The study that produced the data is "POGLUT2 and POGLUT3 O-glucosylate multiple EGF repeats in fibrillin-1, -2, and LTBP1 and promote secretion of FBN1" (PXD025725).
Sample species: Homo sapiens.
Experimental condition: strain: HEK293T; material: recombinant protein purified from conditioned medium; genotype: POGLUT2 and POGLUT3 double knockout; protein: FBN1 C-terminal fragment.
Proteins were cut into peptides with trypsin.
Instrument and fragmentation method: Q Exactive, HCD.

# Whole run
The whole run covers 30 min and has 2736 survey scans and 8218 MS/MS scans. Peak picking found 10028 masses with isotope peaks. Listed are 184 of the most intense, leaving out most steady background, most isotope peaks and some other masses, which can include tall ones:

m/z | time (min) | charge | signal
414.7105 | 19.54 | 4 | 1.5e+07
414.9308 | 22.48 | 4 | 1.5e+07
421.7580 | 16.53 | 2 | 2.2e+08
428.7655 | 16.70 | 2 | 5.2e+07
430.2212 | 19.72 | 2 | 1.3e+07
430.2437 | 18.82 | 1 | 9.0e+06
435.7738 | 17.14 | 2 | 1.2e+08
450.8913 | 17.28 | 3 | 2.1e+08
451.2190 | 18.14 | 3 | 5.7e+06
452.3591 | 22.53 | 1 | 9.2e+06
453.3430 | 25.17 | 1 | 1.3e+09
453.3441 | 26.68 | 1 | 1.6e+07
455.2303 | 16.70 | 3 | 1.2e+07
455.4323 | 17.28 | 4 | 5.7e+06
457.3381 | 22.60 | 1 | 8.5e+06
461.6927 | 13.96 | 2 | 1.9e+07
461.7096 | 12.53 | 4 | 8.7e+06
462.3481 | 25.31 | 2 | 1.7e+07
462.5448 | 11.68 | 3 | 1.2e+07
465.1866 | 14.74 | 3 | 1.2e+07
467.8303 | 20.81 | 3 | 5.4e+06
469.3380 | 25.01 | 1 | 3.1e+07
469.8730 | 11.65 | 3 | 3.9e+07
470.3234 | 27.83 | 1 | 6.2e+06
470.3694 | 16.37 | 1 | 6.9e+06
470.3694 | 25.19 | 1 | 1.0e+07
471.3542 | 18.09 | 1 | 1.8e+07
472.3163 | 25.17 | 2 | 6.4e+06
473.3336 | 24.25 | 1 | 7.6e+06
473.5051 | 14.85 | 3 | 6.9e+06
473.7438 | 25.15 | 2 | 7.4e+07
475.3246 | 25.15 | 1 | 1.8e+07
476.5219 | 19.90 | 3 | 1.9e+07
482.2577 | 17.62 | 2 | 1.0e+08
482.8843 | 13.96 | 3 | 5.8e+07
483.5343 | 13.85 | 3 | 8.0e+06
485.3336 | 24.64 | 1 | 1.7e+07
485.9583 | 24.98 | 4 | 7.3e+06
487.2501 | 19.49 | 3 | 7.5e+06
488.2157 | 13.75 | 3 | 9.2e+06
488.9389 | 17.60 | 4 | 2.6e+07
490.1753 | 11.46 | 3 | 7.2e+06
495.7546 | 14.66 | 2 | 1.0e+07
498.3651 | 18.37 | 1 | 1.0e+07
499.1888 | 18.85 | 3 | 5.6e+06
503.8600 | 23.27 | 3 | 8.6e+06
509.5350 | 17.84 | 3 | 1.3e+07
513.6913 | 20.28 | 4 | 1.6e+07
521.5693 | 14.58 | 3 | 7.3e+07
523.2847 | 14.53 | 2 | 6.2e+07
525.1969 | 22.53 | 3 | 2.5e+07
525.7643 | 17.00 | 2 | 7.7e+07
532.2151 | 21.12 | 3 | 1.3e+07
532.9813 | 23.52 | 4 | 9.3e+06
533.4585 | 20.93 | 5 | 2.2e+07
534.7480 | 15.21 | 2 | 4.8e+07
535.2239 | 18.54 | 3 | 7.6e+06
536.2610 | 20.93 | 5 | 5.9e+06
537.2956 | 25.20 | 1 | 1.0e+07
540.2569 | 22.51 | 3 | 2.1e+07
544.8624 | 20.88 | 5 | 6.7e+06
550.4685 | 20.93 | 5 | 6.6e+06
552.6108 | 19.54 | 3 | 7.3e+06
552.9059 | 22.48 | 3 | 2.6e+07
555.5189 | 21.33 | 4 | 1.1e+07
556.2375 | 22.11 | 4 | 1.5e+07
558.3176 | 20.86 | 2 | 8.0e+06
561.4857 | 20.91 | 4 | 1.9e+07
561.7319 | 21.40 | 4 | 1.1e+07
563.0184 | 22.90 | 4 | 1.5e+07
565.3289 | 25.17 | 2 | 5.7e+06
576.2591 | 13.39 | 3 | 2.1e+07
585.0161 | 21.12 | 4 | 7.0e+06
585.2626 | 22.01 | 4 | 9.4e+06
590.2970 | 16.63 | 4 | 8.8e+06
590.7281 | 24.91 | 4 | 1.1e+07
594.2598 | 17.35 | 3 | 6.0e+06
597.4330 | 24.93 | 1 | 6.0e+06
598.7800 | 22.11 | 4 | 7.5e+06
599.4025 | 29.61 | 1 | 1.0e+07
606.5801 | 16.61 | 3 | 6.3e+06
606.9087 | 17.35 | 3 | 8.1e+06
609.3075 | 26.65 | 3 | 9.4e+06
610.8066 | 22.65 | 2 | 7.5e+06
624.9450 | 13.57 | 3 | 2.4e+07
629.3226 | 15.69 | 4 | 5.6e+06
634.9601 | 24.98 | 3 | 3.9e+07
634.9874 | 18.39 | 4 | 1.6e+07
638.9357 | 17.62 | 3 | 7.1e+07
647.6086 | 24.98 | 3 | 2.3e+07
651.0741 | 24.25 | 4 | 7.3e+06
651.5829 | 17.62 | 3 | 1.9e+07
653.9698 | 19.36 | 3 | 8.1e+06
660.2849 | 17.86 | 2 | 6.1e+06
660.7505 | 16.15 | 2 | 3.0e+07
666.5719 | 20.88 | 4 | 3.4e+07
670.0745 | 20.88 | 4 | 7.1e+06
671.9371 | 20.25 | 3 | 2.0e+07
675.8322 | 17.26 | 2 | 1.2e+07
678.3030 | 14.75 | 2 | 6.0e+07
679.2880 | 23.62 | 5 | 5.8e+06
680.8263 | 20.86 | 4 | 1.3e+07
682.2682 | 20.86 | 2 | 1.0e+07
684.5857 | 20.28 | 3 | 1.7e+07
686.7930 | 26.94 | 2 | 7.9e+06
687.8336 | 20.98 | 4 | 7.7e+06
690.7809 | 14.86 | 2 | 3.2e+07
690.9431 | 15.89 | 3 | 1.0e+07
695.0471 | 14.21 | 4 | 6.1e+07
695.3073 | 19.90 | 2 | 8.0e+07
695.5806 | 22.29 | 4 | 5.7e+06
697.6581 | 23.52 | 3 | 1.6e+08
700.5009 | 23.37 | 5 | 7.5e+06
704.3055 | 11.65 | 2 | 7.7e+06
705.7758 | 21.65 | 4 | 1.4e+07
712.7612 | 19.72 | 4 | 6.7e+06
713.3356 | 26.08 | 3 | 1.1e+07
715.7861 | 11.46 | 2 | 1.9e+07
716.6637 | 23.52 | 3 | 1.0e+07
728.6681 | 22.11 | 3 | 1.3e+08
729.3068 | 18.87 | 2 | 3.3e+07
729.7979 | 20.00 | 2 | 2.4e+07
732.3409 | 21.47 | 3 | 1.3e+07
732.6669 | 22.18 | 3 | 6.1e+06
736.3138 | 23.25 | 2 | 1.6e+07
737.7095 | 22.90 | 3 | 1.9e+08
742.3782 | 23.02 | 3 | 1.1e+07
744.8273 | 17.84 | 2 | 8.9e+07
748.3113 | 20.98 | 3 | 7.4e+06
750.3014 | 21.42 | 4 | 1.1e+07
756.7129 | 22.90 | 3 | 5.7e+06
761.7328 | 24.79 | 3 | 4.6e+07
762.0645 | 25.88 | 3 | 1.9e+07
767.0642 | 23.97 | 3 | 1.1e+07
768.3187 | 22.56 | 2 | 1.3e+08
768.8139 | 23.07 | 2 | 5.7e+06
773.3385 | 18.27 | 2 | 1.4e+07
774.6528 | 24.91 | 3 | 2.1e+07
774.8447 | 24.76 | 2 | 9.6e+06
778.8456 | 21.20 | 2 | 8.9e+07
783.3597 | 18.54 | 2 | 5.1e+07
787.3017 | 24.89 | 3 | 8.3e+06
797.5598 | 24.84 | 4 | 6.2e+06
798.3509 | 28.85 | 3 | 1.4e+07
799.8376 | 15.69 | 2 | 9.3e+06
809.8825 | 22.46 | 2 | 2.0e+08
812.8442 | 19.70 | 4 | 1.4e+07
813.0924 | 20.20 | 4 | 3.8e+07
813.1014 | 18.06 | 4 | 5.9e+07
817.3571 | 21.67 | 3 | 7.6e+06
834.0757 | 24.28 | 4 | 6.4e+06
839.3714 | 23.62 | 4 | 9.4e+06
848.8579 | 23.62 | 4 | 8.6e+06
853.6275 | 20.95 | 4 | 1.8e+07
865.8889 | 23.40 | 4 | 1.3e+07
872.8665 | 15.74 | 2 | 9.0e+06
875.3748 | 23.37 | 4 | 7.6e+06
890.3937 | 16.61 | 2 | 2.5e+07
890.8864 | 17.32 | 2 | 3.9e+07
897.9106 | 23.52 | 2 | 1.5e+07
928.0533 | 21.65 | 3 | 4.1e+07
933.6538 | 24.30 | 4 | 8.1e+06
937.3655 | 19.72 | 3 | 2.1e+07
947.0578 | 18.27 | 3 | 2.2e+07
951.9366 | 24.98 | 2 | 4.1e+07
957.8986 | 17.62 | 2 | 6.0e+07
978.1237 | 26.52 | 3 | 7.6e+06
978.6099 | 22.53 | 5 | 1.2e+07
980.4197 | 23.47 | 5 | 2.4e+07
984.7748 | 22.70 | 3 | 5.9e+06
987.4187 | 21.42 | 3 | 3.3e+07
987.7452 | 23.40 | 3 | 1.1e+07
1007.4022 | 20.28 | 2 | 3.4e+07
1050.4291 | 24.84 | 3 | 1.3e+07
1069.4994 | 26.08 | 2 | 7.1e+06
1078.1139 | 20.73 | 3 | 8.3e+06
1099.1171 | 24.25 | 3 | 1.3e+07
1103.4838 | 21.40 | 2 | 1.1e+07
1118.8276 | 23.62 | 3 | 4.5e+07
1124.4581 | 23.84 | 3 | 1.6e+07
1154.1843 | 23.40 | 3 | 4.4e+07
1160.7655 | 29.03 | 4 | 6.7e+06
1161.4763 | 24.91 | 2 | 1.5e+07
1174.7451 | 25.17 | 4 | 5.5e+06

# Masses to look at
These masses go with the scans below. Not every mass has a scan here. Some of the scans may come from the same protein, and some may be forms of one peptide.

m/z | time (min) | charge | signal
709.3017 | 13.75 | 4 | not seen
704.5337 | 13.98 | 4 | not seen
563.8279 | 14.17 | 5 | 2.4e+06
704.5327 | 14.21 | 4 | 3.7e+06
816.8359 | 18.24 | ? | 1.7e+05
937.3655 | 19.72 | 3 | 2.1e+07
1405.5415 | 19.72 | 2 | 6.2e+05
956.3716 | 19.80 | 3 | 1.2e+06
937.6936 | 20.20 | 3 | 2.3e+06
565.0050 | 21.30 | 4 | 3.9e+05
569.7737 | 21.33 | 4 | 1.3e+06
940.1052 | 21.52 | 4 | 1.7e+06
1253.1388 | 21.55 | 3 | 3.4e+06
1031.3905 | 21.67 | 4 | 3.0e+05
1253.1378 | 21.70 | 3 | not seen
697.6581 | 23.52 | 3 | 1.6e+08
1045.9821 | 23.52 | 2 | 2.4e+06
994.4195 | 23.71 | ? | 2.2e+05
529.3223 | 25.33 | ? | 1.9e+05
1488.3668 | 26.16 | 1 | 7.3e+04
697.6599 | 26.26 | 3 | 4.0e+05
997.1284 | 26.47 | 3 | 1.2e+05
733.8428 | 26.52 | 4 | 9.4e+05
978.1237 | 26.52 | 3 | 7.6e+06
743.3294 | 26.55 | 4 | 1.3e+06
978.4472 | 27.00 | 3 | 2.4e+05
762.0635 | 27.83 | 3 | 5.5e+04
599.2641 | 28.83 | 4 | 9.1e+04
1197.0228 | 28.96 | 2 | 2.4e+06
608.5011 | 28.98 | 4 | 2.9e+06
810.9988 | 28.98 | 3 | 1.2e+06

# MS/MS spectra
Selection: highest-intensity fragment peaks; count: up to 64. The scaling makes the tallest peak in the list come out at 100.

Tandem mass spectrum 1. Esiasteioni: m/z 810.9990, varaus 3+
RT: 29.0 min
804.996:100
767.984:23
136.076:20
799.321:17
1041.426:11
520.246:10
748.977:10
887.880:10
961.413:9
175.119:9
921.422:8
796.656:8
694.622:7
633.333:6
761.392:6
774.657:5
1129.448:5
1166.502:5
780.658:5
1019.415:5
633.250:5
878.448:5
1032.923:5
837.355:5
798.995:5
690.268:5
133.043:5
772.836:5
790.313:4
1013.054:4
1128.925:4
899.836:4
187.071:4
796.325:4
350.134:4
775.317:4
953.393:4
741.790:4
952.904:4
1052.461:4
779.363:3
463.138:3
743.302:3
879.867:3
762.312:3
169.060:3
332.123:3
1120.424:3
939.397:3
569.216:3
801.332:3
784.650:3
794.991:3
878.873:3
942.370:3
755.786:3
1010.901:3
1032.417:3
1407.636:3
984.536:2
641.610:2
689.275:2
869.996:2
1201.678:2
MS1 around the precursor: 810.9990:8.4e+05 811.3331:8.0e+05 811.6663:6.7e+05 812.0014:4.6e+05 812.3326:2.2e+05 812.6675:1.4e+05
What it could be: {"EGYC(cam)FTEVLQNMC(cam)QIGSSNR + a calcium ion in place of two protons (+37.947 Da) (site open)": 0.90}
Protein: Fibrillin-1 (FBN1, P35555)
What each peak is: 133.043 immonium C(cam), 136.076 immonium Y, 169.060 b2-H2O+, 175.119 y1+, 187.071 b2+, 332.123 b3-H2O+, 350.134 b3+, 520.246 y5+, 633.333 y6+, 694.622 y17+++, 748.977 y18+++, 761.392 y7+, 767.984 y19+++, 804.996 parent-H2O+++, 837.355 y14++, 878.873 y15-H2O++, 887.880 y15++, 921.422 y8+, 952.904 y16-NH3++, 961.413 y16++, 1032.417 y17-H2O++, 1032.923 y17-NH3++, 1041.426 y17++, 1052.461 y9+, 1166.502 y10+, 1407.636 y12+

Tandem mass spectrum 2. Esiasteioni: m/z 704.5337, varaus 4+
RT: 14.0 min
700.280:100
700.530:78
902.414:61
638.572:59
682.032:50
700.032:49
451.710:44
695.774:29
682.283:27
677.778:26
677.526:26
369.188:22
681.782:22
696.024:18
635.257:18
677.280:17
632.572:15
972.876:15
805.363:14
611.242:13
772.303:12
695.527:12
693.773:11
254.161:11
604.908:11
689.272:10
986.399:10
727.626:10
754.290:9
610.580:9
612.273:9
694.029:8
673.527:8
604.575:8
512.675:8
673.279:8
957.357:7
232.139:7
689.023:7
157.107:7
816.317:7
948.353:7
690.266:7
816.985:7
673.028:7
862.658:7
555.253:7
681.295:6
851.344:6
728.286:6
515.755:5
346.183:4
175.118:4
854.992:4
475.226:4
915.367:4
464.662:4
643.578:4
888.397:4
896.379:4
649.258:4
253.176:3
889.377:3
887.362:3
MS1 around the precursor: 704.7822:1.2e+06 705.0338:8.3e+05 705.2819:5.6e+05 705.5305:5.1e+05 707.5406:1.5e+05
What it could be: {"RPDGEGC(cam)VDENEC(cam)QTKPGIC(cam)ENGR + a calcium ion in place of two protons (+37.947 Da) (site open)": 0.90}
Protein: Fibrillin-1 (FBN1, P35555)
What each peak is: 157.107 y1-H2O+, 175.118 y1+, 232.139 y2+, 254.161 b2+, 346.183 y3+, 369.188 b3+, 451.710 y8++, 475.226 y4+, 515.755 y9++, 555.253 b5+, 610.580 y15+++, 612.273 b6+, 635.257 y5+, 638.572 b16+++, 700.032 parent-H2O++++, 700.280 parent-NH3++++, 700.530 parent-NH3++++ isotope, 727.626 b19+++, 754.290 y19+++, 772.303 b7+, 805.363 y7+, 816.317 y21+++, 902.414 y8+, 915.367 y15++, 948.353 b16-H2O++, 957.357 b16++, 972.876 y16++, 986.399 b9+

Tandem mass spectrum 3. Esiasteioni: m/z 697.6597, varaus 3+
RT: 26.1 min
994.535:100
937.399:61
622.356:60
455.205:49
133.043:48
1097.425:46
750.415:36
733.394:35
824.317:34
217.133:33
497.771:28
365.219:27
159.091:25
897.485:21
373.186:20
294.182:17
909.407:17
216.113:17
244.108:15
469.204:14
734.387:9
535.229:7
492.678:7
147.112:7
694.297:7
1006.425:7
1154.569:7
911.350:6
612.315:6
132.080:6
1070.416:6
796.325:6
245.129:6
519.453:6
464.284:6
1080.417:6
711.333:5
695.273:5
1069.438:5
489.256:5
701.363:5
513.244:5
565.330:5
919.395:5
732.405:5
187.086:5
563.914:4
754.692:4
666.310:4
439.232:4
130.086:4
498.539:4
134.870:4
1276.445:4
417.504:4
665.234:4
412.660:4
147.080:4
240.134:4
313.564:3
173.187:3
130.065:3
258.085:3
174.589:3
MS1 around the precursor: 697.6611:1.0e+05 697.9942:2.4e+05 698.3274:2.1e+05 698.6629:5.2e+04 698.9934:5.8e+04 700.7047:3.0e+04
What it could be: {"GWGPHC(cam)EIC(cam)PFQGTVAFK": 0.99}
Protein: Fibrillin-1 (FBN1, P35555)
What each peak is: 130.086 y1-NH3+, 133.043 immonium C(cam), 147.112 y1+, 159.091 immonium W, 216.113 a2+, 217.133 internal-PF-CO, 244.108 b2+, 245.129 internal-PF, 294.182 y2+, 365.219 y3+, 373.186 internal-PFQ, 412.660 b7++, 464.284 y4+, 469.204 b8++, 489.256 y9-NH3++, 497.771 y9++, 565.330 y5+, 622.356 y6+, 695.273 b6+, 732.405 y7-H2O+, 733.394 y7-NH3+, 750.415 y7+, 796.325 a7+, 824.317 b7+, 897.485 y8+, 909.407 a8+, 919.395 b8-H2O+, 937.399 b8+, 994.535 y9+, 1069.438 a9+, 1097.425 b9+, 1154.569 y10+

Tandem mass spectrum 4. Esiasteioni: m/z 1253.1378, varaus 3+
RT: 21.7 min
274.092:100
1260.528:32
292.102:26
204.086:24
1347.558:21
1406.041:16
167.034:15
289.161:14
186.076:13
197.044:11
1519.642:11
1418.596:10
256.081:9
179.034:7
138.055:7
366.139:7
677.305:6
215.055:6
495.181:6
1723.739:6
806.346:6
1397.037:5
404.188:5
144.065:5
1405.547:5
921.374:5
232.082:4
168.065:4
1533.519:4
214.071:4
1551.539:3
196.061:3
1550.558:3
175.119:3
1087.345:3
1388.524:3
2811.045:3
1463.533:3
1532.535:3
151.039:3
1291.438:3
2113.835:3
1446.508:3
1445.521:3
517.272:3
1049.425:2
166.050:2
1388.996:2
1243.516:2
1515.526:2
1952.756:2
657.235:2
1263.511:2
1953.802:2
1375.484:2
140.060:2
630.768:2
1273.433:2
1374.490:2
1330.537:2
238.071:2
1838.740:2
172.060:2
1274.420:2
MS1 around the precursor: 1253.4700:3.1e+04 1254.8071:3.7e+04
What it could be: {"GSYTC(cam)EC(cam)NDGFTASPNQDEC(cam)LDNR and O-linked sugar of composition HexNAc1Hex1NeuAc2 (+947.323 Da), position not fixed by the fragments": 0.90}
Protein: Fibrillin-1 (FBN1, P35555)
What each peak is: 138.055 ox HexNAc fragment, 144.065 ox HexNAc fragment, 168.065 ox HexNAc-2H2O, 175.119 y1+, 186.076 ox HexNAc-H2O, 204.086 ox HexNAc, 274.092 ox NeuAc-H2O, 289.161 y2+, 292.102 ox NeuAc, 366.139 ox HexHexNAc, 404.188 y3+, 517.272 y4+, 630.768 y10++, 657.235 ox HexHexNAcNeuAc, 677.305 y5+, 806.346 y6+, 921.374 y7+, 1049.425 y8+, 1087.345 b9+, 1243.516 y10-NH3+, 1260.528 y10+, 1273.433 b11-H2O+, 1274.420 b11-NH3+, 1291.438 b11+, 1330.537 y11-NH3+, 1347.558 y11+, 1405.547 Y0++, 1418.596 y12+, 1445.521 b13-H2O+, 1446.508 b13-NH3+, 1463.533 b13+, 1519.642 y13+, 1532.535 b14-H2O+, 1533.519 b14-NH3+, 1550.558 b14+, 1723.739 y15+, 1838.740 y16+

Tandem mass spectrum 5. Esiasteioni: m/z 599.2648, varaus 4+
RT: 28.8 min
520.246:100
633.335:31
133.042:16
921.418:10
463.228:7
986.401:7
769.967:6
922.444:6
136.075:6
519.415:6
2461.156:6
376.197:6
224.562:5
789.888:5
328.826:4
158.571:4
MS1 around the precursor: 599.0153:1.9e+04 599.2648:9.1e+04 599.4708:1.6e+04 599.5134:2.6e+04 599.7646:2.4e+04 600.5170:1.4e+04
What it could be: {"EGYC(cam)FTEVLQNMC(cam)QIGSSNR with an M+1 precursor": 0.90}
Protein: Fibrillin-1 (FBN1, P35555)
What each peak is: 133.042 immonium C(cam), 136.075 immonium Y, 376.197 y3+, 463.228 y4+, 520.246 y5+, 633.335 y6+, 921.418 y8+, 986.401 b8+

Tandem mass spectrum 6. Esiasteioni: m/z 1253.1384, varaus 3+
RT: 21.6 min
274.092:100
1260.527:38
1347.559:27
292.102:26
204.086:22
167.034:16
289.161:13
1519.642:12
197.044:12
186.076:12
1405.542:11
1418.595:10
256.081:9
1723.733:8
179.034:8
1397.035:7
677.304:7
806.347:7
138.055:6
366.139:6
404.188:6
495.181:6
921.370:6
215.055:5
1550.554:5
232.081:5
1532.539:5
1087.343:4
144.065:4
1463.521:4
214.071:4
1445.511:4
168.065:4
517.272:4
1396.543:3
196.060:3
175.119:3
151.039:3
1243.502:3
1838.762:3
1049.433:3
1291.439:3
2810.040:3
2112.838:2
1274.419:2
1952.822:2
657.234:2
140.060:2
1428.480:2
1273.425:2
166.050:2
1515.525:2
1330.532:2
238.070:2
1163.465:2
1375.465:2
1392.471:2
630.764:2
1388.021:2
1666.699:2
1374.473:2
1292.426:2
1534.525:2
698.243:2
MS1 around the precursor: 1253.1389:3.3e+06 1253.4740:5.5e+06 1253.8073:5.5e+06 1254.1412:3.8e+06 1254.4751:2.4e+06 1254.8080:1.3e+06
What it could be: {"GSYTC(cam)EC(cam)NDGFTASPNQDEC(cam)LDNR, carrying O-linked sugar of composition HexNAc1Hex1NeuAc2 (+947.323 Da) at an undetermined site": 0.90}
Protein: Fibrillin-1 (FBN1, P35555)
What each peak is: 138.055 ox HexNAc fragment, 144.065 ox HexNAc fragment, 168.065 ox HexNAc-2H2O, 175.119 y1+, 186.076 ox HexNAc-H2O, 204.086 ox HexNAc, 274.092 ox NeuAc-H2O, 289.161 y2+, 292.102 ox NeuAc, 366.139 ox HexHexNAc, 404.188 y3+, 517.272 y4+, 630.764 y10++, 657.234 ox HexHexNAcNeuAc, 677.304 y5+, 698.243 b6+, 806.347 y6+, 921.370 y7+, 1049.433 y8+, 1087.343 b9+, 1163.465 y9+, 1243.502 y10-NH3+, 1260.527 y10+, 1273.425 b11-H2O+, 1274.419 b11-NH3+, 1291.439 b11+, 1330.532 y11-NH3+, 1347.559 y11+, 1374.473 b12-H2O+, 1375.465 b12-NH3+, 1392.471 b12+, 1405.542 Y0++, 1418.595 y12+, 1445.511 b13-H2O+, 1463.521 b13+, 1519.642 y13+, 1532.539 b14-H2O+, 1550.554 b14+, 1666.699 y14+, 1723.733 y15+, 1838.762 y16+, 1952.822 y17+, 2112.838 y18+

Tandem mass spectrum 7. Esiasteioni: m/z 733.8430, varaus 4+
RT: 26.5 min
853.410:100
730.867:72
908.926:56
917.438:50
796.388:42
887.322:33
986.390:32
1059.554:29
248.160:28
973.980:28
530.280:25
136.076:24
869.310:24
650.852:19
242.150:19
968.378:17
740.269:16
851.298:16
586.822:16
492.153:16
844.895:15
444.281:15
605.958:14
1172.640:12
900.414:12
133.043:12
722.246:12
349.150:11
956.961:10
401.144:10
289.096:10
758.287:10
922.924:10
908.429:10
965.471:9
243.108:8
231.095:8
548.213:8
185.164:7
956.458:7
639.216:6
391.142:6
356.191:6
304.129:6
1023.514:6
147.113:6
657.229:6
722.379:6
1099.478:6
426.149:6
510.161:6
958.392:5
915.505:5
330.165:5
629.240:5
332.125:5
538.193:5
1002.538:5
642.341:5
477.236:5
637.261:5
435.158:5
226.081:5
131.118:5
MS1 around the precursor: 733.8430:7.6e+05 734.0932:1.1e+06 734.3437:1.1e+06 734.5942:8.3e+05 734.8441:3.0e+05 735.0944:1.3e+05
What it could be: {"EGYC(cam)FTEVLQNMC(cam)QIGSSNRNPVTK": 0.99}
Protein: Fibrillin-1 (FBN1, P35555)
What each peak is: 133.043 immonium C(cam), 136.076 immonium Y, 147.113 y1+, 231.095 internal-TE, 242.150 internal-LQ, 243.108 internal-QN, 248.160 y2+, 289.096 internal-C(cam)Q, 330.165 internal-TEV, 332.125 b3-H2O+, 356.191 internal-LQN, 444.281 y4+, 477.236 internal-FTEV, 492.153 b4-H2O+, 510.161 b4+, 530.280 y10++, 538.193 internal-C(cam)FTE, 586.822 y11++, 629.240 a5+, 642.341 y12-NH3++, 650.852 y12++, 657.229 b5+, 730.867 y13++, 740.269 b6-H2O+, 758.287 b6+, 796.388 y14++, 844.895 y15-NH3++, 853.410 y15++, 869.310 b7-H2O+, 887.322 b7+, 908.429 y16-H2O++, 908.926 y16-NH3++, 915.505 y8+, 917.438 y16++, 958.392 a8+, 965.471 y17-NH3++, 968.378 b8-H2O+, 973.980 y17++, 986.390 b8+, 1002.538 y9+, 1023.514 y18++, 1059.554 y10+, 1099.478 b9+, 1172.640 y11+

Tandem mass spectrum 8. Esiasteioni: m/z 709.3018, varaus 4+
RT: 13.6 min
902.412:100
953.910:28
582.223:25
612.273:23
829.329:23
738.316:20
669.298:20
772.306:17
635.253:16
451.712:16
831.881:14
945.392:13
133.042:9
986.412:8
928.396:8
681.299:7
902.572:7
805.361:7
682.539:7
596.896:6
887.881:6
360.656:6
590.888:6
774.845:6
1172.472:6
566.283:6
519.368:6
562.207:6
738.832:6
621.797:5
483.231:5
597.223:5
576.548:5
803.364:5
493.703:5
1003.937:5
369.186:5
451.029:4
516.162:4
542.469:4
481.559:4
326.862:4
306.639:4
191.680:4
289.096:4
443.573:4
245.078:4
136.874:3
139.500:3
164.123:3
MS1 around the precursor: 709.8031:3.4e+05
What it could be: {"(cam)-RPDGEGC(cam)VDENEC(cam)QTKPGIC(cam)ENGR": 0.30, "another sequence or form": 0.70}
Protein: Fibrillin-1 (FBN1, P35555), if the peptide is right
What each peak is: 133.042 immonium C(cam), 245.078 internal-DE, 289.096 internal-C(cam)Q, 306.639 b5++, 451.712 y8++, 483.231 b4+, 566.283 y10++, 612.273 b5+, 621.797 y11-NH3++, 635.253 y5+, 669.298 b6+, 774.845 y13++, 805.361 y7+, 829.329 b7+, 831.881 y14++, 887.881 y15-NH3++, 902.412 y8+, 928.396 b8+, 945.392 y16-NH3++, 953.910 y16++, 1172.472 b10+

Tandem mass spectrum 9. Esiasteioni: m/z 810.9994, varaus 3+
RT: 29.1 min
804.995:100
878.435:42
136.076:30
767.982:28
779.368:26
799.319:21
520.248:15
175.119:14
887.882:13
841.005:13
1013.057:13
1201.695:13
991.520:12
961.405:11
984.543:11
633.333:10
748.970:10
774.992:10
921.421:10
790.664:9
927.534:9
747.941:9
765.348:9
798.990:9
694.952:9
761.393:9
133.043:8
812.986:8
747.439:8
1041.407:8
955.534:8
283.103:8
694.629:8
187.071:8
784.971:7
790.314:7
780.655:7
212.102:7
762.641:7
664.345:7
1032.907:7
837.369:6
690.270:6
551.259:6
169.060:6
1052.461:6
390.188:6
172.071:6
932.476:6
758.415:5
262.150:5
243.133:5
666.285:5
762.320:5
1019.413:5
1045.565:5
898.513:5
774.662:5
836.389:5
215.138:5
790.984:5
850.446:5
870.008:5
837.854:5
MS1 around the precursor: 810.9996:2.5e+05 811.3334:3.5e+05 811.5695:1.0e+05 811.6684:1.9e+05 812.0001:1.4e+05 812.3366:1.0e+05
The same precursor as scan 1 and at about the same time. Recurring here: scan 1's y6+, y7+, y8+, y9+, y14++, y15++, y16++ and y19+++.
What it could be: {"EGYC(cam)FTEVLQNMC(cam)QIGSSNR with a calcium ion in place of two protons (+37.947 Da); the site is not settled": 0.90}
Protein: Fibrillin-1 (FBN1, P35555)
What each peak is: 133.043 immonium C(cam), 136.076 immonium Y, 169.060 b2-H2O+, 175.119 y1+, 187.071 b2+, 520.248 y5+, 633.333 y6+, 761.393 y7+, 767.982 y19+++, 804.995 parent-H2O+++, 837.369 y14++, 887.882 y15++, 921.421 y8+, 961.405 y16++, 1032.907 y17-NH3++, 1052.461 y9+

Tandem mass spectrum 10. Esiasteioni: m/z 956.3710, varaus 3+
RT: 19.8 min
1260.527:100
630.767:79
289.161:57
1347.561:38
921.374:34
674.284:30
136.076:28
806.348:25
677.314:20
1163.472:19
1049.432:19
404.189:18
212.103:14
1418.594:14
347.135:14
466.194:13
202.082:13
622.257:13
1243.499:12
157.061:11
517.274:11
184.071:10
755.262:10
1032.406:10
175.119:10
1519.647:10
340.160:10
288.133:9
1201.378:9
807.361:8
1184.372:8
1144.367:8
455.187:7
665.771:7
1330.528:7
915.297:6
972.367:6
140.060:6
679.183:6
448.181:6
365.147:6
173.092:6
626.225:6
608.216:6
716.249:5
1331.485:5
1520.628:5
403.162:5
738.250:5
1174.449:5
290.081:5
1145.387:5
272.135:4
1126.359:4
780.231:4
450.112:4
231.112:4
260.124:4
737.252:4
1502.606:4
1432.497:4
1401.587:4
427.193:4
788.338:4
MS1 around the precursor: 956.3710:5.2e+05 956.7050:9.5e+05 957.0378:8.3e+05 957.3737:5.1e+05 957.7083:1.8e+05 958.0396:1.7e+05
What it could be: {"(cam)-GSYTC(cam)EC(cam)NDGFTASPNQDEC(cam)LDNR": 0.70, "another sequence or form": 0.30}
Protein: Fibrillin-1 (FBN1, P35555), if the peptide is right
What each peak is: 136.076 immonium Y, 173.092 internal-TA, 175.119 y1+, 184.071 b2-H2O+, 202.082 b2+, 212.103 internal-PN, 260.124 internal-TAS, 272.135 y2-NH3+, 289.161 y2+, 290.081 internal-C(cam)E, 340.160 internal-PNQ, 347.135 b3-H2O+, 365.147 b3+, 403.162 internal-EC(cam)L, 404.189 y3+, 427.193 internal-SPNQ, 448.181 b4-H2O+, 450.112 internal-C(cam)EC(cam), 455.187 internal-PNQD, 466.194 b4+, 517.274 y4+, 608.216 b5-H2O+, 622.257 y10-NH3++, 626.225 b5+, 630.767 y10++, 665.771 y11-NH3++, 674.284 y11++, 737.252 b6-H2O+, 755.262 b6+, 788.338 y6-H2O+, 806.348 y6+, 915.297 b7+, 921.374 y7+, 1032.406 y8-NH3+, 1049.432 y8+, 1126.359 b9-H2O+, 1144.367 b9+, 1163.472 y9+, 1184.372 b10-NH3+, 1243.499 y10-NH3+, 1260.527 y10+, 1330.528 y11-NH3+, 1347.561 y11+, 1418.594 y12+, 1502.606 y13-NH3+, 1519.647 y13+

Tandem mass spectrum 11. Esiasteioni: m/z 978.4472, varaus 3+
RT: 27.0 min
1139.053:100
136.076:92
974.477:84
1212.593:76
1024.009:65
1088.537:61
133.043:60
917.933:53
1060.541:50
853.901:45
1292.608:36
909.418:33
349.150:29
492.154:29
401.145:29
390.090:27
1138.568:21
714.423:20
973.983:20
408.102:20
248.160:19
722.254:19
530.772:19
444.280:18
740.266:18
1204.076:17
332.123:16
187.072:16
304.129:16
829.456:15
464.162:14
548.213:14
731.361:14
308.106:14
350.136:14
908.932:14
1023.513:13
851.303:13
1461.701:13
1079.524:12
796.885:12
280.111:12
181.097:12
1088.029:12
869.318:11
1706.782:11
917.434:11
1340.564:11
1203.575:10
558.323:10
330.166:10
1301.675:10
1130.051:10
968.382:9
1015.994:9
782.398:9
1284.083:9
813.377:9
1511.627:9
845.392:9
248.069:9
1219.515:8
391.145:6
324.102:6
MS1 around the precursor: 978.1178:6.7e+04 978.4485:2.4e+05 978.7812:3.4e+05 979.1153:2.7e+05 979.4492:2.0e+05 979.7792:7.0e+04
Compared with scan 7, this peptide measures about 0.98 Da heavier. The peaks in common include that scan's y2+ and y4+. Shifted by that mass, divided by the ion's charge: that scan's y10+ to 1060.541, y10++ to 530.772, y13++ to 731.361, y14++ to 796.885, y15++ to 853.901.
What it could be: {"EGYC(cam)FTEVLQNMC(cam)QIGSSN(deam)RNPVTK": 0.95}
Protein: Fibrillin-1 (FBN1, P35555)
What each peak is: 133.043 immonium C(cam), 136.076 immonium Y, 187.072 b2+, 248.160 y2+, 280.111 internal-C(cam)F-CO, 308.106 internal-C(cam)F, 324.102 internal-YC(cam), 330.166 internal-TEV, 332.123 b3-H2O+, 350.136 b3+, 444.280 y4+, 492.154 b4-H2O+, 530.772 y10++, 558.323 y5+, 714.423 y6+, 731.361 y13++, 740.266 b6-H2O+, 796.885 y14++, 829.456 y7+, 845.392 y15-NH3++, 853.901 y15++, 869.318 b7-H2O+, 908.932 y16-H2O++, 909.418 y16-NH3++, 917.933 y16++, 968.382 b8-H2O+, 974.477 y17++, 1024.009 y18++, 1060.541 y10+, 1079.524 y19-H2O++, 1088.537 y19++, 1130.051 y20-H2O++, 1139.053 y20++, 1203.575 y21-H2O++, 1204.076 y21-NH3++, 1212.593 y21++, 1284.083 y22-NH3++, 1292.608 y22++, 1301.675 y12+, 1461.701 y13+, 1706.782 y15+

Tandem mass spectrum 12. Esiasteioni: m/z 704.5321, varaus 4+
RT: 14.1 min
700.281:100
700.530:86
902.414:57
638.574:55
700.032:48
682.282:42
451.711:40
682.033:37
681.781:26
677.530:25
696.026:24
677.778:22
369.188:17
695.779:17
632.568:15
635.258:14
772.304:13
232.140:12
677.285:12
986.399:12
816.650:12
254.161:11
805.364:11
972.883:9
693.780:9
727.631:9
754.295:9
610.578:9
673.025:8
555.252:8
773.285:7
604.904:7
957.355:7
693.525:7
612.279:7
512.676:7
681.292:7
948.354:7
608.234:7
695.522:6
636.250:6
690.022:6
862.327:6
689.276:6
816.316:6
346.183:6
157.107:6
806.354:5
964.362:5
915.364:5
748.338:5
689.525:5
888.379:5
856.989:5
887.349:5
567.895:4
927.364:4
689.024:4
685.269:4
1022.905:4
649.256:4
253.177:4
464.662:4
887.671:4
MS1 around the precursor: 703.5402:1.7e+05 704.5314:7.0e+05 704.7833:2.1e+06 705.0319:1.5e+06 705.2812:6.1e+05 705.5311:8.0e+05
Same precursor as scan 2 and at about the same time. A modification may sit on another residue here, which would move the fragments between the two sites. Shared peaks include that scan's y7+, y8+, y8++, y15++, y15+++, y16++, y19+++ and y21+++.
What it could be: {"RPDGEGC(cam)VDENEC(cam)QTKPGIC(cam)ENGR, carrying a calcium ion in place of two protons (+37.947 Da) at an undetermined site": 0.90}
Protein: Fibrillin-1 (FBN1, P35555)
What each peak is: 157.107 y1-H2O+, 232.140 y2+, 254.161 b2+, 346.183 y3+, 369.188 b3+, 451.711 y8++, 555.252 b5+, 610.578 y15+++, 612.279 b6+, 635.258 y5+, 638.574 b16+++, 700.032 parent-H2O++++, 700.281 parent-NH3++++, 700.530 parent-NH3++++ isotope, 727.631 b19+++, 748.338 y6+, 754.295 y19+++, 772.304 b7+, 805.364 y7+, 816.316 y21+++, 816.650 y21+++ isotope, 902.414 y8+, 915.364 y15++, 948.354 b16-H2O++, 957.355 b16++, 964.362 y16-NH3++, 972.883 y16++, 986.399 b9+

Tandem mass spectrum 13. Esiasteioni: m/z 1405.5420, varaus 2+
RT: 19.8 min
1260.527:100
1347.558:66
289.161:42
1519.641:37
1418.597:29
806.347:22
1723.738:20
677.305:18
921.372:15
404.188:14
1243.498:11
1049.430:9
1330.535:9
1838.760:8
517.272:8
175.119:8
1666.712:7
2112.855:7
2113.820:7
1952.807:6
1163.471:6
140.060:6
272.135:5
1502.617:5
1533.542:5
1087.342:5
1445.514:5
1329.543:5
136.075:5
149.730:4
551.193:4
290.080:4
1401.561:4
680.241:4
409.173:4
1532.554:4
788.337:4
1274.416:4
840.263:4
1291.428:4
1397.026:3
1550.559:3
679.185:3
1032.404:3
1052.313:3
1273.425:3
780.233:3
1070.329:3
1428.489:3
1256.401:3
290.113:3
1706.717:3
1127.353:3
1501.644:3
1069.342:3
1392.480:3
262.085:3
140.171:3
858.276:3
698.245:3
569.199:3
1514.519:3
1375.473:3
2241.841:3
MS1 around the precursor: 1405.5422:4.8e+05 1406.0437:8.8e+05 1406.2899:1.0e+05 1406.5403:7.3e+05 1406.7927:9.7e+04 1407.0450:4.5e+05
What it could be: {"GSYTC(cam)EC(cam)NDGFTASPNQDEC(cam)LDNR": 0.99}
Protein: Fibrillin-1 (FBN1, P35555)
What each peak is: 136.075 immonium Y, 175.119 y1+, 262.085 internal-TC(cam), 272.135 y2-NH3+, 289.161 y2+, 290.080 internal-C(cam)E, 290.113 b3-H2O+, 404.188 y3+, 409.173 b4+, 517.272 y4+, 551.193 b5-H2O+, 569.199 b5+, 677.305 y5+, 698.245 b6+, 788.337 y6-H2O+, 806.347 y6+, 840.263 b7-H2O+, 858.276 b7+, 921.372 y7+, 1032.404 y8-NH3+, 1049.430 y8+, 1069.342 b9-H2O+, 1070.329 b9-NH3+, 1087.342 b9+, 1163.471 y9+, 1243.498 y10-NH3+, 1260.527 y10+, 1273.425 b11-H2O+, 1274.416 b11-NH3+, 1291.428 b11+, 1329.543 y11-H2O+, 1330.535 y11-NH3+, 1347.558 y11+, 1392.480 b12+, 1397.026 parent-NH3++, 1401.561 y12-NH3+, 1418.597 y12+, 1445.514 b13-H2O+, 1501.644 y13-H2O+, 1502.617 y13-NH3+, 1519.641 y13+, 1532.554 b14-H2O+, 1550.559 b14+, 1666.712 y14+, 1706.717 y15-NH3+, 1723.738 y15+, 1838.760 y16+, 1952.807 y17+

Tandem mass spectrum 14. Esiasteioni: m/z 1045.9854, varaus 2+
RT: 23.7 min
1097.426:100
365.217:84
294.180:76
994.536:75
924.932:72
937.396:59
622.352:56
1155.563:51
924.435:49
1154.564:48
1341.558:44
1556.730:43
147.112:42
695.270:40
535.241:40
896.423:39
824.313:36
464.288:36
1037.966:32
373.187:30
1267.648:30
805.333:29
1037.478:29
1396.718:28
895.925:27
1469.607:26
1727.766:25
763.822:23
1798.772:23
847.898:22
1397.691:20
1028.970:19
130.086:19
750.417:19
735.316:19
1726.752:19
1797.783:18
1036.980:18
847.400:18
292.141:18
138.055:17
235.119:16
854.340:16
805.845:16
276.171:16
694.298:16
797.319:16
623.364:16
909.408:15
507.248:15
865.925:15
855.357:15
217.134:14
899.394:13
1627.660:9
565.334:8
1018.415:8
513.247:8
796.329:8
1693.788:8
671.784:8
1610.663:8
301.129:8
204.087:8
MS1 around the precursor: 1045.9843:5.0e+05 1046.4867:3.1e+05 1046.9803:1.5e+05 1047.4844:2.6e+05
Same neutral mass as scan 3, at another charge, but 2 min earlier. The peaks in common include scan 3's y2+, y3+, y4+, y5+, y6+, y7+, y9+ and y10+.
What it could be: {"GWGPHC(cam)EIC(cam)PFQGTVAFK": 0.99}
Protein: Fibrillin-1 (FBN1, P35555)
What each peak is: 130.086 y1-NH3+, 147.112 y1+, 235.119 internal-PH, 276.171 y2-H2O+, 292.141 internal-GPH, 294.180 y2+, 301.129 b3+, 365.217 y3+, 373.187 internal-PFQ, 464.288 y4+, 507.248 a5+, 535.241 b5+, 565.334 y5+, 622.352 y6+, 695.270 b6+, 735.316 b12++, 750.417 y7+, 763.822 b13++, 805.333 b14-H2O++, 824.313 b7+, 847.400 y14++, 847.898 y14++ isotope, 855.357 b15-NH3++, 895.925 y15++, 896.423 y15++ isotope, 899.394 b16++, 909.408 a8+, 924.435 y16++, 924.932 y16++ isotope, 937.396 b8+, 994.536 y9+, 1036.980 parent-H2O++, 1037.478 parent-NH3++, 1097.426 b9+, 1154.564 y10+, 1155.563 y10+ isotope, 1267.648 y11+, 1341.558 b11+, 1469.607 b12+, 1556.730 y13+, 1610.663 b14-NH3+, 1627.660 b14+, 1693.788 y14+, 1726.752 b15+, 1727.766 b15+ isotope, 1797.783 b16+, 1798.772 b16+ isotope

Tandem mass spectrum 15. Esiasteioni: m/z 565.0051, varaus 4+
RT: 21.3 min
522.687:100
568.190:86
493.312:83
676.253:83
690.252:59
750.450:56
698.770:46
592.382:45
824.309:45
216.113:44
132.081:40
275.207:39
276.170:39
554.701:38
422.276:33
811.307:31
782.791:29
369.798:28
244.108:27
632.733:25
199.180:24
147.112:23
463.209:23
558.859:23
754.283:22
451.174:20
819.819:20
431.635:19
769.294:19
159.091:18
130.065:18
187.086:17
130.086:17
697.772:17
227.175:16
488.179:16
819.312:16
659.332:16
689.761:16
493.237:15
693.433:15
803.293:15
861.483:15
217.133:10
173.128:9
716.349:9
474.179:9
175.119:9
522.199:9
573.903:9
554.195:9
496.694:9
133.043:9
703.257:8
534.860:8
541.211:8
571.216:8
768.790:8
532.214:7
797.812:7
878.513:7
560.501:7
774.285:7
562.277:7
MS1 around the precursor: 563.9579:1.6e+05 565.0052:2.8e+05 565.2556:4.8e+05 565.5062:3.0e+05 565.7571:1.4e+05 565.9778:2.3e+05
What it could be: {"GWGPHC(cam)EIC(cam)PFQGTVAFKK with a calcium ion in place of two protons (+37.947 Da); the site is not settled": 0.90}
Protein: Fibrillin-1 (FBN1, P35555)
What each peak is: 130.086 y1-NH3+, 133.043 immonium C(cam), 147.112 y1+, 159.091 immonium W, 216.113 a2+, 244.108 b2+, 275.207 y2+, 276.170 internal-FK, 422.276 y3+, 431.635 b7++, 488.179 b8++, 493.312 y4+, 560.501 parent-H2O++++, 568.190 b9++, 592.382 y5+, 690.252 b11++, 693.433 y6+, 750.450 y7+, 754.283 b12++, 774.285 b13-NH3++, 782.791 b13++, 824.309 b14-H2O++, 861.483 y8-NH3+, 878.513 y8+

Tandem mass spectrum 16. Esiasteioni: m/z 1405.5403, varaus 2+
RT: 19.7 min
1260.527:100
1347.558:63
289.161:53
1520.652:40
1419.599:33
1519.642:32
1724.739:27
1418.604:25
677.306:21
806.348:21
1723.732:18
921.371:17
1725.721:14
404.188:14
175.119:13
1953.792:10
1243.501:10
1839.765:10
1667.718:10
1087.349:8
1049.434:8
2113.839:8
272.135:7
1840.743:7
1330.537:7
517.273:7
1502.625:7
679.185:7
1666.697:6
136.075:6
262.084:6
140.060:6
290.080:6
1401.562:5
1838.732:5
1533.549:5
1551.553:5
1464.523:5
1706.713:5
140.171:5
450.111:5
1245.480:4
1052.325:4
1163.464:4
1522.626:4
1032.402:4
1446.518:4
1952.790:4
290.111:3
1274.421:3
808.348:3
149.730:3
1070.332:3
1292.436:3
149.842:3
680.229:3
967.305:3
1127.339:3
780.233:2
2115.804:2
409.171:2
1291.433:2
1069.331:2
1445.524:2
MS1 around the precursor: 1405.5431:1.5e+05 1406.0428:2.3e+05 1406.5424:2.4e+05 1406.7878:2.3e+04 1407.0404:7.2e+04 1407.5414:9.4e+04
The same precursor as scan 13 and at about the same time. The peaks in common include scan 13's y9+, y10+, y11+, y12+, y13+, y14+, y15+ and y17+.
What it could be: {"GSYTC(cam)EC(cam)NDGFTASPNQDEC(cam)LDNR": 0.99}
Protein: Fibrillin-1 (FBN1, P35555)
What each peak is: 136.075 immonium Y, 175.119 y1+, 262.084 internal-TC(cam), 272.135 y2-NH3+, 289.161 y2+, 290.080 internal-C(cam)E, 290.111 b3-H2O+, 404.188 y3+, 409.171 b4+, 450.111 internal-C(cam)EC(cam), 517.273 y4+, 677.306 y5+, 680.229 b6-H2O+, 806.348 y6+, 921.371 y7+, 1032.402 y8-NH3+, 1049.434 y8+, 1069.331 b9-H2O+, 1070.332 b9-H2O+ isotope, 1087.349 b9+, 1127.339 b10-NH3+, 1163.464 y9+, 1243.501 y10-NH3+, 1260.527 y10+, 1274.421 b11-NH3+, 1291.433 b11+, 1292.436 b11+ isotope, 1330.537 y11-NH3+, 1347.558 y11+, 1401.562 y12-NH3+, 1418.604 y12+, 1419.599 y12+ isotope, 1445.524 b13-H2O+, 1502.625 y13-NH3+, 1519.642 y13+, 1520.652 y13+ isotope, 1666.697 y14+, 1706.713 y15-NH3+, 1723.732 y15+, 1724.739 y15+ isotope, 1952.790 y17+

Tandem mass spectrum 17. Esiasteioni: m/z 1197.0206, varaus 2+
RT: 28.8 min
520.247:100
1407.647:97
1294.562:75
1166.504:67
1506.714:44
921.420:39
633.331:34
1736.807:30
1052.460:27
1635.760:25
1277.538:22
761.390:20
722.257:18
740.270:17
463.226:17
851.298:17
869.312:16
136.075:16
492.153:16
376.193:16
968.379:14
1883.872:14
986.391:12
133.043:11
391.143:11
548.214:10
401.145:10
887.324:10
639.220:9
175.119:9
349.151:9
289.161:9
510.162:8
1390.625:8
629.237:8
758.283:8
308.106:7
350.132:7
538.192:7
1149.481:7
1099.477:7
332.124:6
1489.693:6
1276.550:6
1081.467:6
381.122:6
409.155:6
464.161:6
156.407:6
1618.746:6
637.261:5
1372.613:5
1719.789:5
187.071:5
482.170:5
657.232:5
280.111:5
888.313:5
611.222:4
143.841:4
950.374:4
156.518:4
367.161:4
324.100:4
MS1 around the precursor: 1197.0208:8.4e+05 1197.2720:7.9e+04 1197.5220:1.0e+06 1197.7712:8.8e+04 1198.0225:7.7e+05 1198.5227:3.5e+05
Compared with scan 1, the neutral mass is about 37.95 Da lighter. The peaks in common include scan 1's y1+, y5+, y6+, y7+, y8+, y9+, y10+ and y12+.
What it could be: {"EGYC(cam)FTEVLQNMC(cam)QIGSSNR": 0.99}
Protein: Fibrillin-1 (FBN1, P35555)
What each peak is: 133.043 immonium C(cam), 136.075 immonium Y, 175.119 y1+, 187.071 b2+, 280.111 internal-C(cam)F-CO, 289.161 y2+, 308.106 internal-C(cam)F, 324.100 internal-YC(cam), 332.124 b3-H2O+, 350.132 b3+, 376.193 y3+, 381.122 internal-GYC(cam), 391.143 internal-C(cam)FT-H2O, 409.155 internal-C(cam)FT, 463.226 y4+, 482.170 a4+, 492.153 b4-H2O+, 510.162 b4+, 520.247 y5+, 629.237 a5+, 633.331 y6+, 639.220 b5-H2O+, 657.232 b5+, 740.270 b6-H2O+, 758.283 b6+, 761.390 y7+, 869.312 b7-H2O+, 887.324 b7+, 921.420 y8+, 968.379 b8-H2O+, 986.391 b8+, 1052.460 y9+, 1081.467 b9-H2O+, 1099.477 b9+, 1149.481 y10-NH3+, 1166.504 y10+, 1276.550 y11-H2O+, 1277.538 y11-NH3+, 1294.562 y11+, 1390.625 y12-NH3+, 1407.647 y12+, 1489.693 y13-NH3+, 1506.714 y13+, 1635.760 y14+, 1719.789 y15-NH3+, 1736.807 y15+, 1883.872 y16+

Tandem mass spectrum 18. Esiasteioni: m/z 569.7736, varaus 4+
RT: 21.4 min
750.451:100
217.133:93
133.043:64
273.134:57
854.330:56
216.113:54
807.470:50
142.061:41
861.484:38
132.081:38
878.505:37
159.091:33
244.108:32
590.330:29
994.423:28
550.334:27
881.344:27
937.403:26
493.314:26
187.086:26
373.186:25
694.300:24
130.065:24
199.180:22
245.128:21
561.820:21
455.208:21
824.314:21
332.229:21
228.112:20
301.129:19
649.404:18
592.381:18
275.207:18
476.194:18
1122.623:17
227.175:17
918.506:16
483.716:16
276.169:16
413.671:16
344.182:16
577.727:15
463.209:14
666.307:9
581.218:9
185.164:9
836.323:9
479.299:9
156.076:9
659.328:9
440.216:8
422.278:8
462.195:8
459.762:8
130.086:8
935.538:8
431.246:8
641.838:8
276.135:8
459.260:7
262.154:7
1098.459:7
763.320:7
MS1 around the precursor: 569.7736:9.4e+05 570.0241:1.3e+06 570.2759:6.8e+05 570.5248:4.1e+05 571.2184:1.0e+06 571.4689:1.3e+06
What it could be: {"GWGPH(cam)C(cam)EIC(cam)PFQGTVAFKK": 0.45, "(cam)-GWGPHC(cam)EIC(cam)PFQGTVAFKK": 0.15, "GWGPHC(cam)E(cam)IC(cam)PFQGTVAFKK": 0.05, "another sequence or form": 0.35}
Protein: Fibrillin-1 (FBN1, P35555), if the peptide is right
What each peak is, assuming the first: 130.086 y1-NH3+, 133.043 immonium C(cam), 159.091 immonium W, 216.113 a2+, 244.108 b2+, 273.134 a3+, 275.207 y2+, 301.129 b3+, 373.186 internal-PFQ, 422.278 y3+, 431.246 y8-NH3++, 493.314 y4+, 561.820 y10++, 577.727 b9++, 581.218 internal-PH(cam)C(cam)E, 592.381 y5+, 641.838 y11++, 659.328 y16+++, 694.300 internal-PH(cam)C(cam)EI, 750.451 y7+, 854.330 internal-PH(cam)C(cam)EIC(cam), 861.484 y8-NH3+, 878.505 y8+, 881.344 b7+, 994.423 b8+, 1122.623 y10+

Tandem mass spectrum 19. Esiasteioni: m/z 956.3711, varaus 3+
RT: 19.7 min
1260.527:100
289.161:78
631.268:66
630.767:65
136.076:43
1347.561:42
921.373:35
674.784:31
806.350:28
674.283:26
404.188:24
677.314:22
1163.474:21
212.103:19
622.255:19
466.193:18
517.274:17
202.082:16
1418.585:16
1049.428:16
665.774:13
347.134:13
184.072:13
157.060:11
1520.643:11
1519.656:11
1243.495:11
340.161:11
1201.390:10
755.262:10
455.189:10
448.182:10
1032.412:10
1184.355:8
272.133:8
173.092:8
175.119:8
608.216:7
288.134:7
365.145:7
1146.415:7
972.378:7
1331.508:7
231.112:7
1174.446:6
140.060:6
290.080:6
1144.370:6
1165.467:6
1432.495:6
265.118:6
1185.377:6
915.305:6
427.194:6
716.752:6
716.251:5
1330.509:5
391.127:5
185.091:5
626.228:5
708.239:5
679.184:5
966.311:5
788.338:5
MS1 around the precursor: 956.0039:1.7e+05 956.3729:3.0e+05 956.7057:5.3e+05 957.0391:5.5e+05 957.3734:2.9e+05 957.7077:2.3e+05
Against scan 13, the neutral mass is about 57.02 Da heavier. Recurring here: that scan's y6+, y7+, y8+, y9+, y10+, y11+, y12+ and y13+. Moved by the same mass: that scan's b4+ to 466.193, b5+ to 626.228, b6+ to 755.262, b7+ to 915.305, b9+ to 1144.370.
What it could be: {"(cam)-GSYTC(cam)EC(cam)NDGFTASPNQDEC(cam)LDNR": 0.75, "another sequence or form": 0.25}
Protein: Fibrillin-1 (FBN1, P35555), if the peptide is right
What each peak is: 136.076 immonium Y, 173.092 internal-TA, 175.119 y1+, 184.072 b2-H2O+, 185.091 internal-SP, 202.082 b2+, 212.103 internal-PN, 265.118 internal-YT, 272.133 y2-NH3+, 289.161 y2+, 290.080 internal-C(cam)E, 340.161 internal-PNQ, 347.134 b3-H2O+, 365.145 b3+, 391.127 internal-TC(cam)E, 404.188 y3+, 427.194 internal-SPNQ, 448.182 b4-H2O+, 455.189 internal-PNQD, 466.193 b4+, 517.274 y4+, 608.216 b5-H2O+, 622.255 y10-NH3++, 626.228 b5+, 630.767 y10++, 631.268 y10++ isotope, 665.774 y11-NH3++, 674.283 y11++, 674.784 y11++ isotope, 755.262 b6+, 788.338 y6-H2O+, 806.350 y6+, 915.305 b7+, 921.373 y7+, 1032.412 y8-NH3+, 1049.428 y8+, 1144.370 b9+, 1163.474 y9+, 1184.355 b10-NH3+, 1201.390 b10+, 1243.495 y10-NH3+, 1260.527 y10+, 1347.561 y11+, 1418.585 y12+, 1519.656 y13+

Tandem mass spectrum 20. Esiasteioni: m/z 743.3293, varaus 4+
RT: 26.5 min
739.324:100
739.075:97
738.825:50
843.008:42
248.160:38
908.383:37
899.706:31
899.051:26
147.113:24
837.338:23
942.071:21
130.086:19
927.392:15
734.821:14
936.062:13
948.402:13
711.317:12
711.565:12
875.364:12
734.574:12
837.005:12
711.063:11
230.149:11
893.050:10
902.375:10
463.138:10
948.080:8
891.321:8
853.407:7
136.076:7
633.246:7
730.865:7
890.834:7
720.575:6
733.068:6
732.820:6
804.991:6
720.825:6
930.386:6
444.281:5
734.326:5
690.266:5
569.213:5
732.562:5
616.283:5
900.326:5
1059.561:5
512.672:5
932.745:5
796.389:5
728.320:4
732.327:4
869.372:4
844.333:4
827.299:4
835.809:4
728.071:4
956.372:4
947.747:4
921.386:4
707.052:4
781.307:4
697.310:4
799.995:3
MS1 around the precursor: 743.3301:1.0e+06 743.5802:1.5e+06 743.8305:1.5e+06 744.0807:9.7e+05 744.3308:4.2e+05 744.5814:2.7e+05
What it could be: {"EGYC(cam)FTEVLQNMC(cam)QIGSSNRNPVTK and a potassium ion in place of a proton (+37.956 Da), position not fixed by the fragments": 0.40, "another sequence or form": 0.60}
Protein: Fibrillin-1 (FBN1, P35555), if the peptide is right
What each peak is: 130.086 y1-NH3+, 136.076 immonium Y, 147.113 y1+, 230.149 y2-H2O+, 248.160 y2+, 444.281 y4+, 711.063 y24++++, 711.317 y24++++ isotope, 711.565 y24++++ 2nd isotope, 730.865 y13++, 738.825 parent-H2O++++, 739.075 parent-NH3++++, 739.324 parent-NH3++++ isotope, 796.389 y14++, 853.407 y15++, 947.747 y24+++, 948.080 y24+++ isotope, 1059.561 y10+

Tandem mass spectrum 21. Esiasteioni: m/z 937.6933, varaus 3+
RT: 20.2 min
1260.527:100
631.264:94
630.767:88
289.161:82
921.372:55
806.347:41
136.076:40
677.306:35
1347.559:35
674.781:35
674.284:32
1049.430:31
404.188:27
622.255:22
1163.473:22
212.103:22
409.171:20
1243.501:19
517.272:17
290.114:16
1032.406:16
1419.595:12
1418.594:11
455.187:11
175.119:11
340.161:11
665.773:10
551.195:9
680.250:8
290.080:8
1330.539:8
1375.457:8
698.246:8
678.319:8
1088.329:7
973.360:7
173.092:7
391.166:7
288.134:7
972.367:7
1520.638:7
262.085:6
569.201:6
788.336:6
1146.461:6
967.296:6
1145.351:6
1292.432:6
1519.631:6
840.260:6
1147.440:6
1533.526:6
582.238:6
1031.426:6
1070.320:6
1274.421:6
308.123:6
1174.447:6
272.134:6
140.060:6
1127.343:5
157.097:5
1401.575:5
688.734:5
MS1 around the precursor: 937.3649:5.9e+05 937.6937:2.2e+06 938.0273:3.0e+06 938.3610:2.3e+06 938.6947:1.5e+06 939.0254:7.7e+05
Against scan 13, this peptide measures about 0.99 Da heavier. The peaks in common include scan 13's y6+, y7+, y8+, y9+, y10+, y11+, y12+ and y13+. Shifted by that mass: that scan's b9+ to 1088.329.
What it could be: {"GSYTC(cam)EC(cam)N(deam)DGFTASPNQDEC(cam)LDNR": 0.95}
Protein: Fibrillin-1 (FBN1, P35555)
What each peak is: 136.076 immonium Y, 173.092 internal-TA, 175.119 y1+, 212.103 internal-PN, 262.085 internal-TC(cam), 272.134 y2-NH3+, 289.161 y2+, 290.080 internal-C(cam)E, 290.114 b3-H2O+, 308.123 b3+, 340.161 internal-PNQ, 404.188 y3+, 409.171 b4+, 455.187 internal-PNQD, 517.272 y4+, 551.195 b5-H2O+, 569.201 b5+, 582.238 y9++, 622.255 y10-NH3++, 630.767 y10++, 631.264 y10++ isotope, 665.773 y11-NH3++, 674.284 y11++, 674.781 y11++ isotope, 677.306 y5+, 698.246 b6+, 788.336 y6-H2O+, 806.347 y6+, 840.260 b7-H2O+, 921.372 y7+, 1031.426 y8-H2O+, 1032.406 y8-NH3+, 1049.430 y8+, 1070.320 b9-H2O+, 1088.329 b9+, 1127.343 b10-H2O+, 1145.351 b10+, 1163.473 y9+, 1243.501 y10-NH3+, 1260.527 y10+, 1330.539 y11-NH3+, 1347.559 y11+, 1375.457 b12-H2O+, 1401.575 y12-NH3+, 1418.594 y12+, 1419.595 y12+ isotope, 1519.631 y13+, 1520.638 y13+ isotope, 1533.526 b14-H2O+

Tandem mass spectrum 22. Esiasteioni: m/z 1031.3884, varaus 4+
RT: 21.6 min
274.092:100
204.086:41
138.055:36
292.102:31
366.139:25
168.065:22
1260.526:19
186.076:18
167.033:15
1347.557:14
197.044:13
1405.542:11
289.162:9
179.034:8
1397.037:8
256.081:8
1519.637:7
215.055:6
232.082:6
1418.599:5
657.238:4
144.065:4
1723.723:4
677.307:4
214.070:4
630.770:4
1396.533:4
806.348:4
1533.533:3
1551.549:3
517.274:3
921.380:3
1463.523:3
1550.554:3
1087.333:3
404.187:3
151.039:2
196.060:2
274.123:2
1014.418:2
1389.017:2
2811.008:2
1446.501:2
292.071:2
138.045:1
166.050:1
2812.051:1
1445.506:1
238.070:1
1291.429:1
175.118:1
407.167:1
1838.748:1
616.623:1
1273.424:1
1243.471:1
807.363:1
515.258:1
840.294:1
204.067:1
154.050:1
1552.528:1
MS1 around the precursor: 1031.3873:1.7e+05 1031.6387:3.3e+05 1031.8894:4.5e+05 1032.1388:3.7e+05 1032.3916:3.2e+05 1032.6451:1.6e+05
What it could be: {"GSYTC(cam)EC(cam)NDGFTASPNQDEC(cam)LDNR and O-linked sugar of composition HexNAc2Hex2NeuAc2 (+1312.455 Da), position not fixed by the fragments": 0.90}
Protein: Fibrillin-1 (FBN1, P35555)
What each peak is: 138.055 ox HexNAc fragment, 144.065 ox HexNAc fragment, 168.065 ox HexNAc-2H2O, 175.118 y1+, 186.076 ox HexNAc-H2O, 204.086 ox HexNAc, 274.092 ox NeuAc-H2O, 274.123 internal-C(cam)L, 289.162 y2+, 292.102 ox NeuAc, 366.139 ox HexHexNAc, 404.187 y3+, 517.274 y4+, 630.770 y10++, 657.238 ox HexHexNAcNeuAc, 677.307 y5+, 806.348 y6+, 921.380 y7+, 1087.333 b9+, 1243.471 y21-NH3++, 1260.526 y10+, 1273.424 b11-H2O+, 1291.429 b11+, 1347.557 y11+, 1405.542 Y0++, 1418.599 y12+, 1445.506 b13-H2O+, 1446.501 b13-NH3+, 1463.523 b13+, 1519.637 y13+, 1533.533 b14-NH3+, 1550.554 b14+, 1551.549 b14+ isotope, 1723.723 y15+, 1838.748 y16+

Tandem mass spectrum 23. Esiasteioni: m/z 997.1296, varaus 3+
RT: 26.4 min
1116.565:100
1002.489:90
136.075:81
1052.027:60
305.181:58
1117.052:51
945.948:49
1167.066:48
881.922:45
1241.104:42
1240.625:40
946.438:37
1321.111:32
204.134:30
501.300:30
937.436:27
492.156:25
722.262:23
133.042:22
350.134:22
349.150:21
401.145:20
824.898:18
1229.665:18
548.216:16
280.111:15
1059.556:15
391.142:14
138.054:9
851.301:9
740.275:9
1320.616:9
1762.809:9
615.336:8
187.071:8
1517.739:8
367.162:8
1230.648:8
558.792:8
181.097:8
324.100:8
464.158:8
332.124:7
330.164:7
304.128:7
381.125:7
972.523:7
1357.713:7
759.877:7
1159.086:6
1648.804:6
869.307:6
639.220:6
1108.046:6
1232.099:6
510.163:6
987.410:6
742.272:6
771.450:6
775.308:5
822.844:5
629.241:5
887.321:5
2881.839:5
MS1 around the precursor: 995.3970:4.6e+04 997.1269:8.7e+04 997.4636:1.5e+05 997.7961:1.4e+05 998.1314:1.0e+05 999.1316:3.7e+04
What it could be: no reliable match

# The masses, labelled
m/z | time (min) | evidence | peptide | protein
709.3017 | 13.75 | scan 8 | (cam)-RPDGEGC(cam)VDENEC(cam)QTKPGIC(cam)ENGR (only a guess) | FBN1, if the peptide is right
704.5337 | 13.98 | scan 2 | RPDGEGC(cam)VDENEC(cam)QTKPGIC(cam)ENGR with a calcium ion in place of two protons (+37.947 Da) (unlocalised) | FBN1
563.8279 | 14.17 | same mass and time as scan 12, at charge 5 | RPDGEGC(cam)VDENEC(cam)QTKPGIC(cam)ENGR and a calcium ion in place of two protons (+37.947 Da), position not fixed by the fragments | FBN1
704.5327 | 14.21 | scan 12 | RPDGEGC(cam)VDENEC(cam)QTKPGIC(cam)ENGR with a calcium ion in place of two protons (+37.947 Da); the site is not settled | FBN1
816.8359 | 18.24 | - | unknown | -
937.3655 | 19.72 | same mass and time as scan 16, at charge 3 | GSYTC(cam)EC(cam)NDGFTASPNQDEC(cam)LDNR | FBN1
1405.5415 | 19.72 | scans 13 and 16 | GSYTC(cam)EC(cam)NDGFTASPNQDEC(cam)LDNR | FBN1
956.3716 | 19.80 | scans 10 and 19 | (cam)-GSYTC(cam)EC(cam)NDGFTASPNQDEC(cam)LDNR (uncertain) | FBN1, if the peptide is right
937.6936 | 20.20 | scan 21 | GSYTC(cam)EC(cam)N(deam)DGFTASPNQDEC(cam)LDNR | FBN1
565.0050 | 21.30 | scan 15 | GWGPHC(cam)EIC(cam)PFQGTVAFKK plus a calcium ion in place of two protons (+37.947 Da), site not determined | FBN1
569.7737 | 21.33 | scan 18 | GWGPH(cam)C(cam)EIC(cam)PFQGTVAFKK (only a guess) | FBN1, if the peptide is right
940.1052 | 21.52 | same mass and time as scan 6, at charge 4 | GSYTC(cam)EC(cam)NDGFTASPNQDEC(cam)LDNR with O-linked sugar of composition HexNAc1Hex1NeuAc2 (+947.323 Da) (unlocalised) | FBN1
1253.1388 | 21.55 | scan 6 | GSYTC(cam)EC(cam)NDGFTASPNQDEC(cam)LDNR and O-linked sugar of composition HexNAc1Hex1NeuAc2 (+947.323 Da), position not fixed by the fragments | FBN1
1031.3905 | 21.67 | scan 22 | GSYTC(cam)EC(cam)NDGFTASPNQDEC(cam)LDNR, carrying O-linked sugar of composition HexNAc2Hex2NeuAc2 (+1312.455 Da) at an undetermined site | FBN1
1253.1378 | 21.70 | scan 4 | GSYTC(cam)EC(cam)NDGFTASPNQDEC(cam)LDNR plus O-linked sugar of composition HexNAc1Hex1NeuAc2 (+947.323 Da), site not determined | FBN1
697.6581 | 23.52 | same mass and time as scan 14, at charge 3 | GWGPHC(cam)EIC(cam)PFQGTVAFK | FBN1
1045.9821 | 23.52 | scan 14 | GWGPHC(cam)EIC(cam)PFQGTVAFK | FBN1
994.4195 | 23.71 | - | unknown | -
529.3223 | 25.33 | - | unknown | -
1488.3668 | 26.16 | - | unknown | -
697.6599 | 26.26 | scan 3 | GWGPHC(cam)EIC(cam)PFQGTVAFK | FBN1
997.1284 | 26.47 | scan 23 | unknown | -
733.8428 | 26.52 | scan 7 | EGYC(cam)FTEVLQNMC(cam)QIGSSNRNPVTK | FBN1
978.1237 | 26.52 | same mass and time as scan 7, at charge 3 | EGYC(cam)FTEVLQNMC(cam)QIGSSNRNPVTK | FBN1
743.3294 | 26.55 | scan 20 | EGYC(cam)FTEVLQNMC(cam)QIGSSNRNPVTK plus a potassium ion in place of a proton (+37.956 Da), site not determined (only a guess) | FBN1, if the peptide is right
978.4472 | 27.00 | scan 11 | EGYC(cam)FTEVLQNMC(cam)QIGSSN(deam)RNPVTK | FBN1
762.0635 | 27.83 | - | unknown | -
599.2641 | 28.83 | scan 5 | EGYC(cam)FTEVLQNMC(cam)QIGSSNR with an M+1 precursor | FBN1
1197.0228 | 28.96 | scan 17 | EGYC(cam)FTEVLQNMC(cam)QIGSSNR | FBN1
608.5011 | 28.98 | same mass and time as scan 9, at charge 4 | EGYC(cam)FTEVLQNMC(cam)QIGSSNR plus a calcium ion in place of two protons (+37.947 Da), site not determined | FBN1
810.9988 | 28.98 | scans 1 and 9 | EGYC(cam)FTEVLQNMC(cam)QIGSSNR, carrying a calcium ion in place of two protons (+37.947 Da) at an undetermined site | FBN1

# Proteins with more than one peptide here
- Scans 1, 2, 3, 4, 5, 6, 7, 9, 11, 12, 13, 14, 15, 16, 17, 21 and 22: 6 peptides of Fibrillin-1 (FBN1, P35555). These scans cover residues 2283-2306, 2312-2360 and 2370-2388 of its 2871 residues. Scans 8, 10, 18, 19 and 20 may belong here too.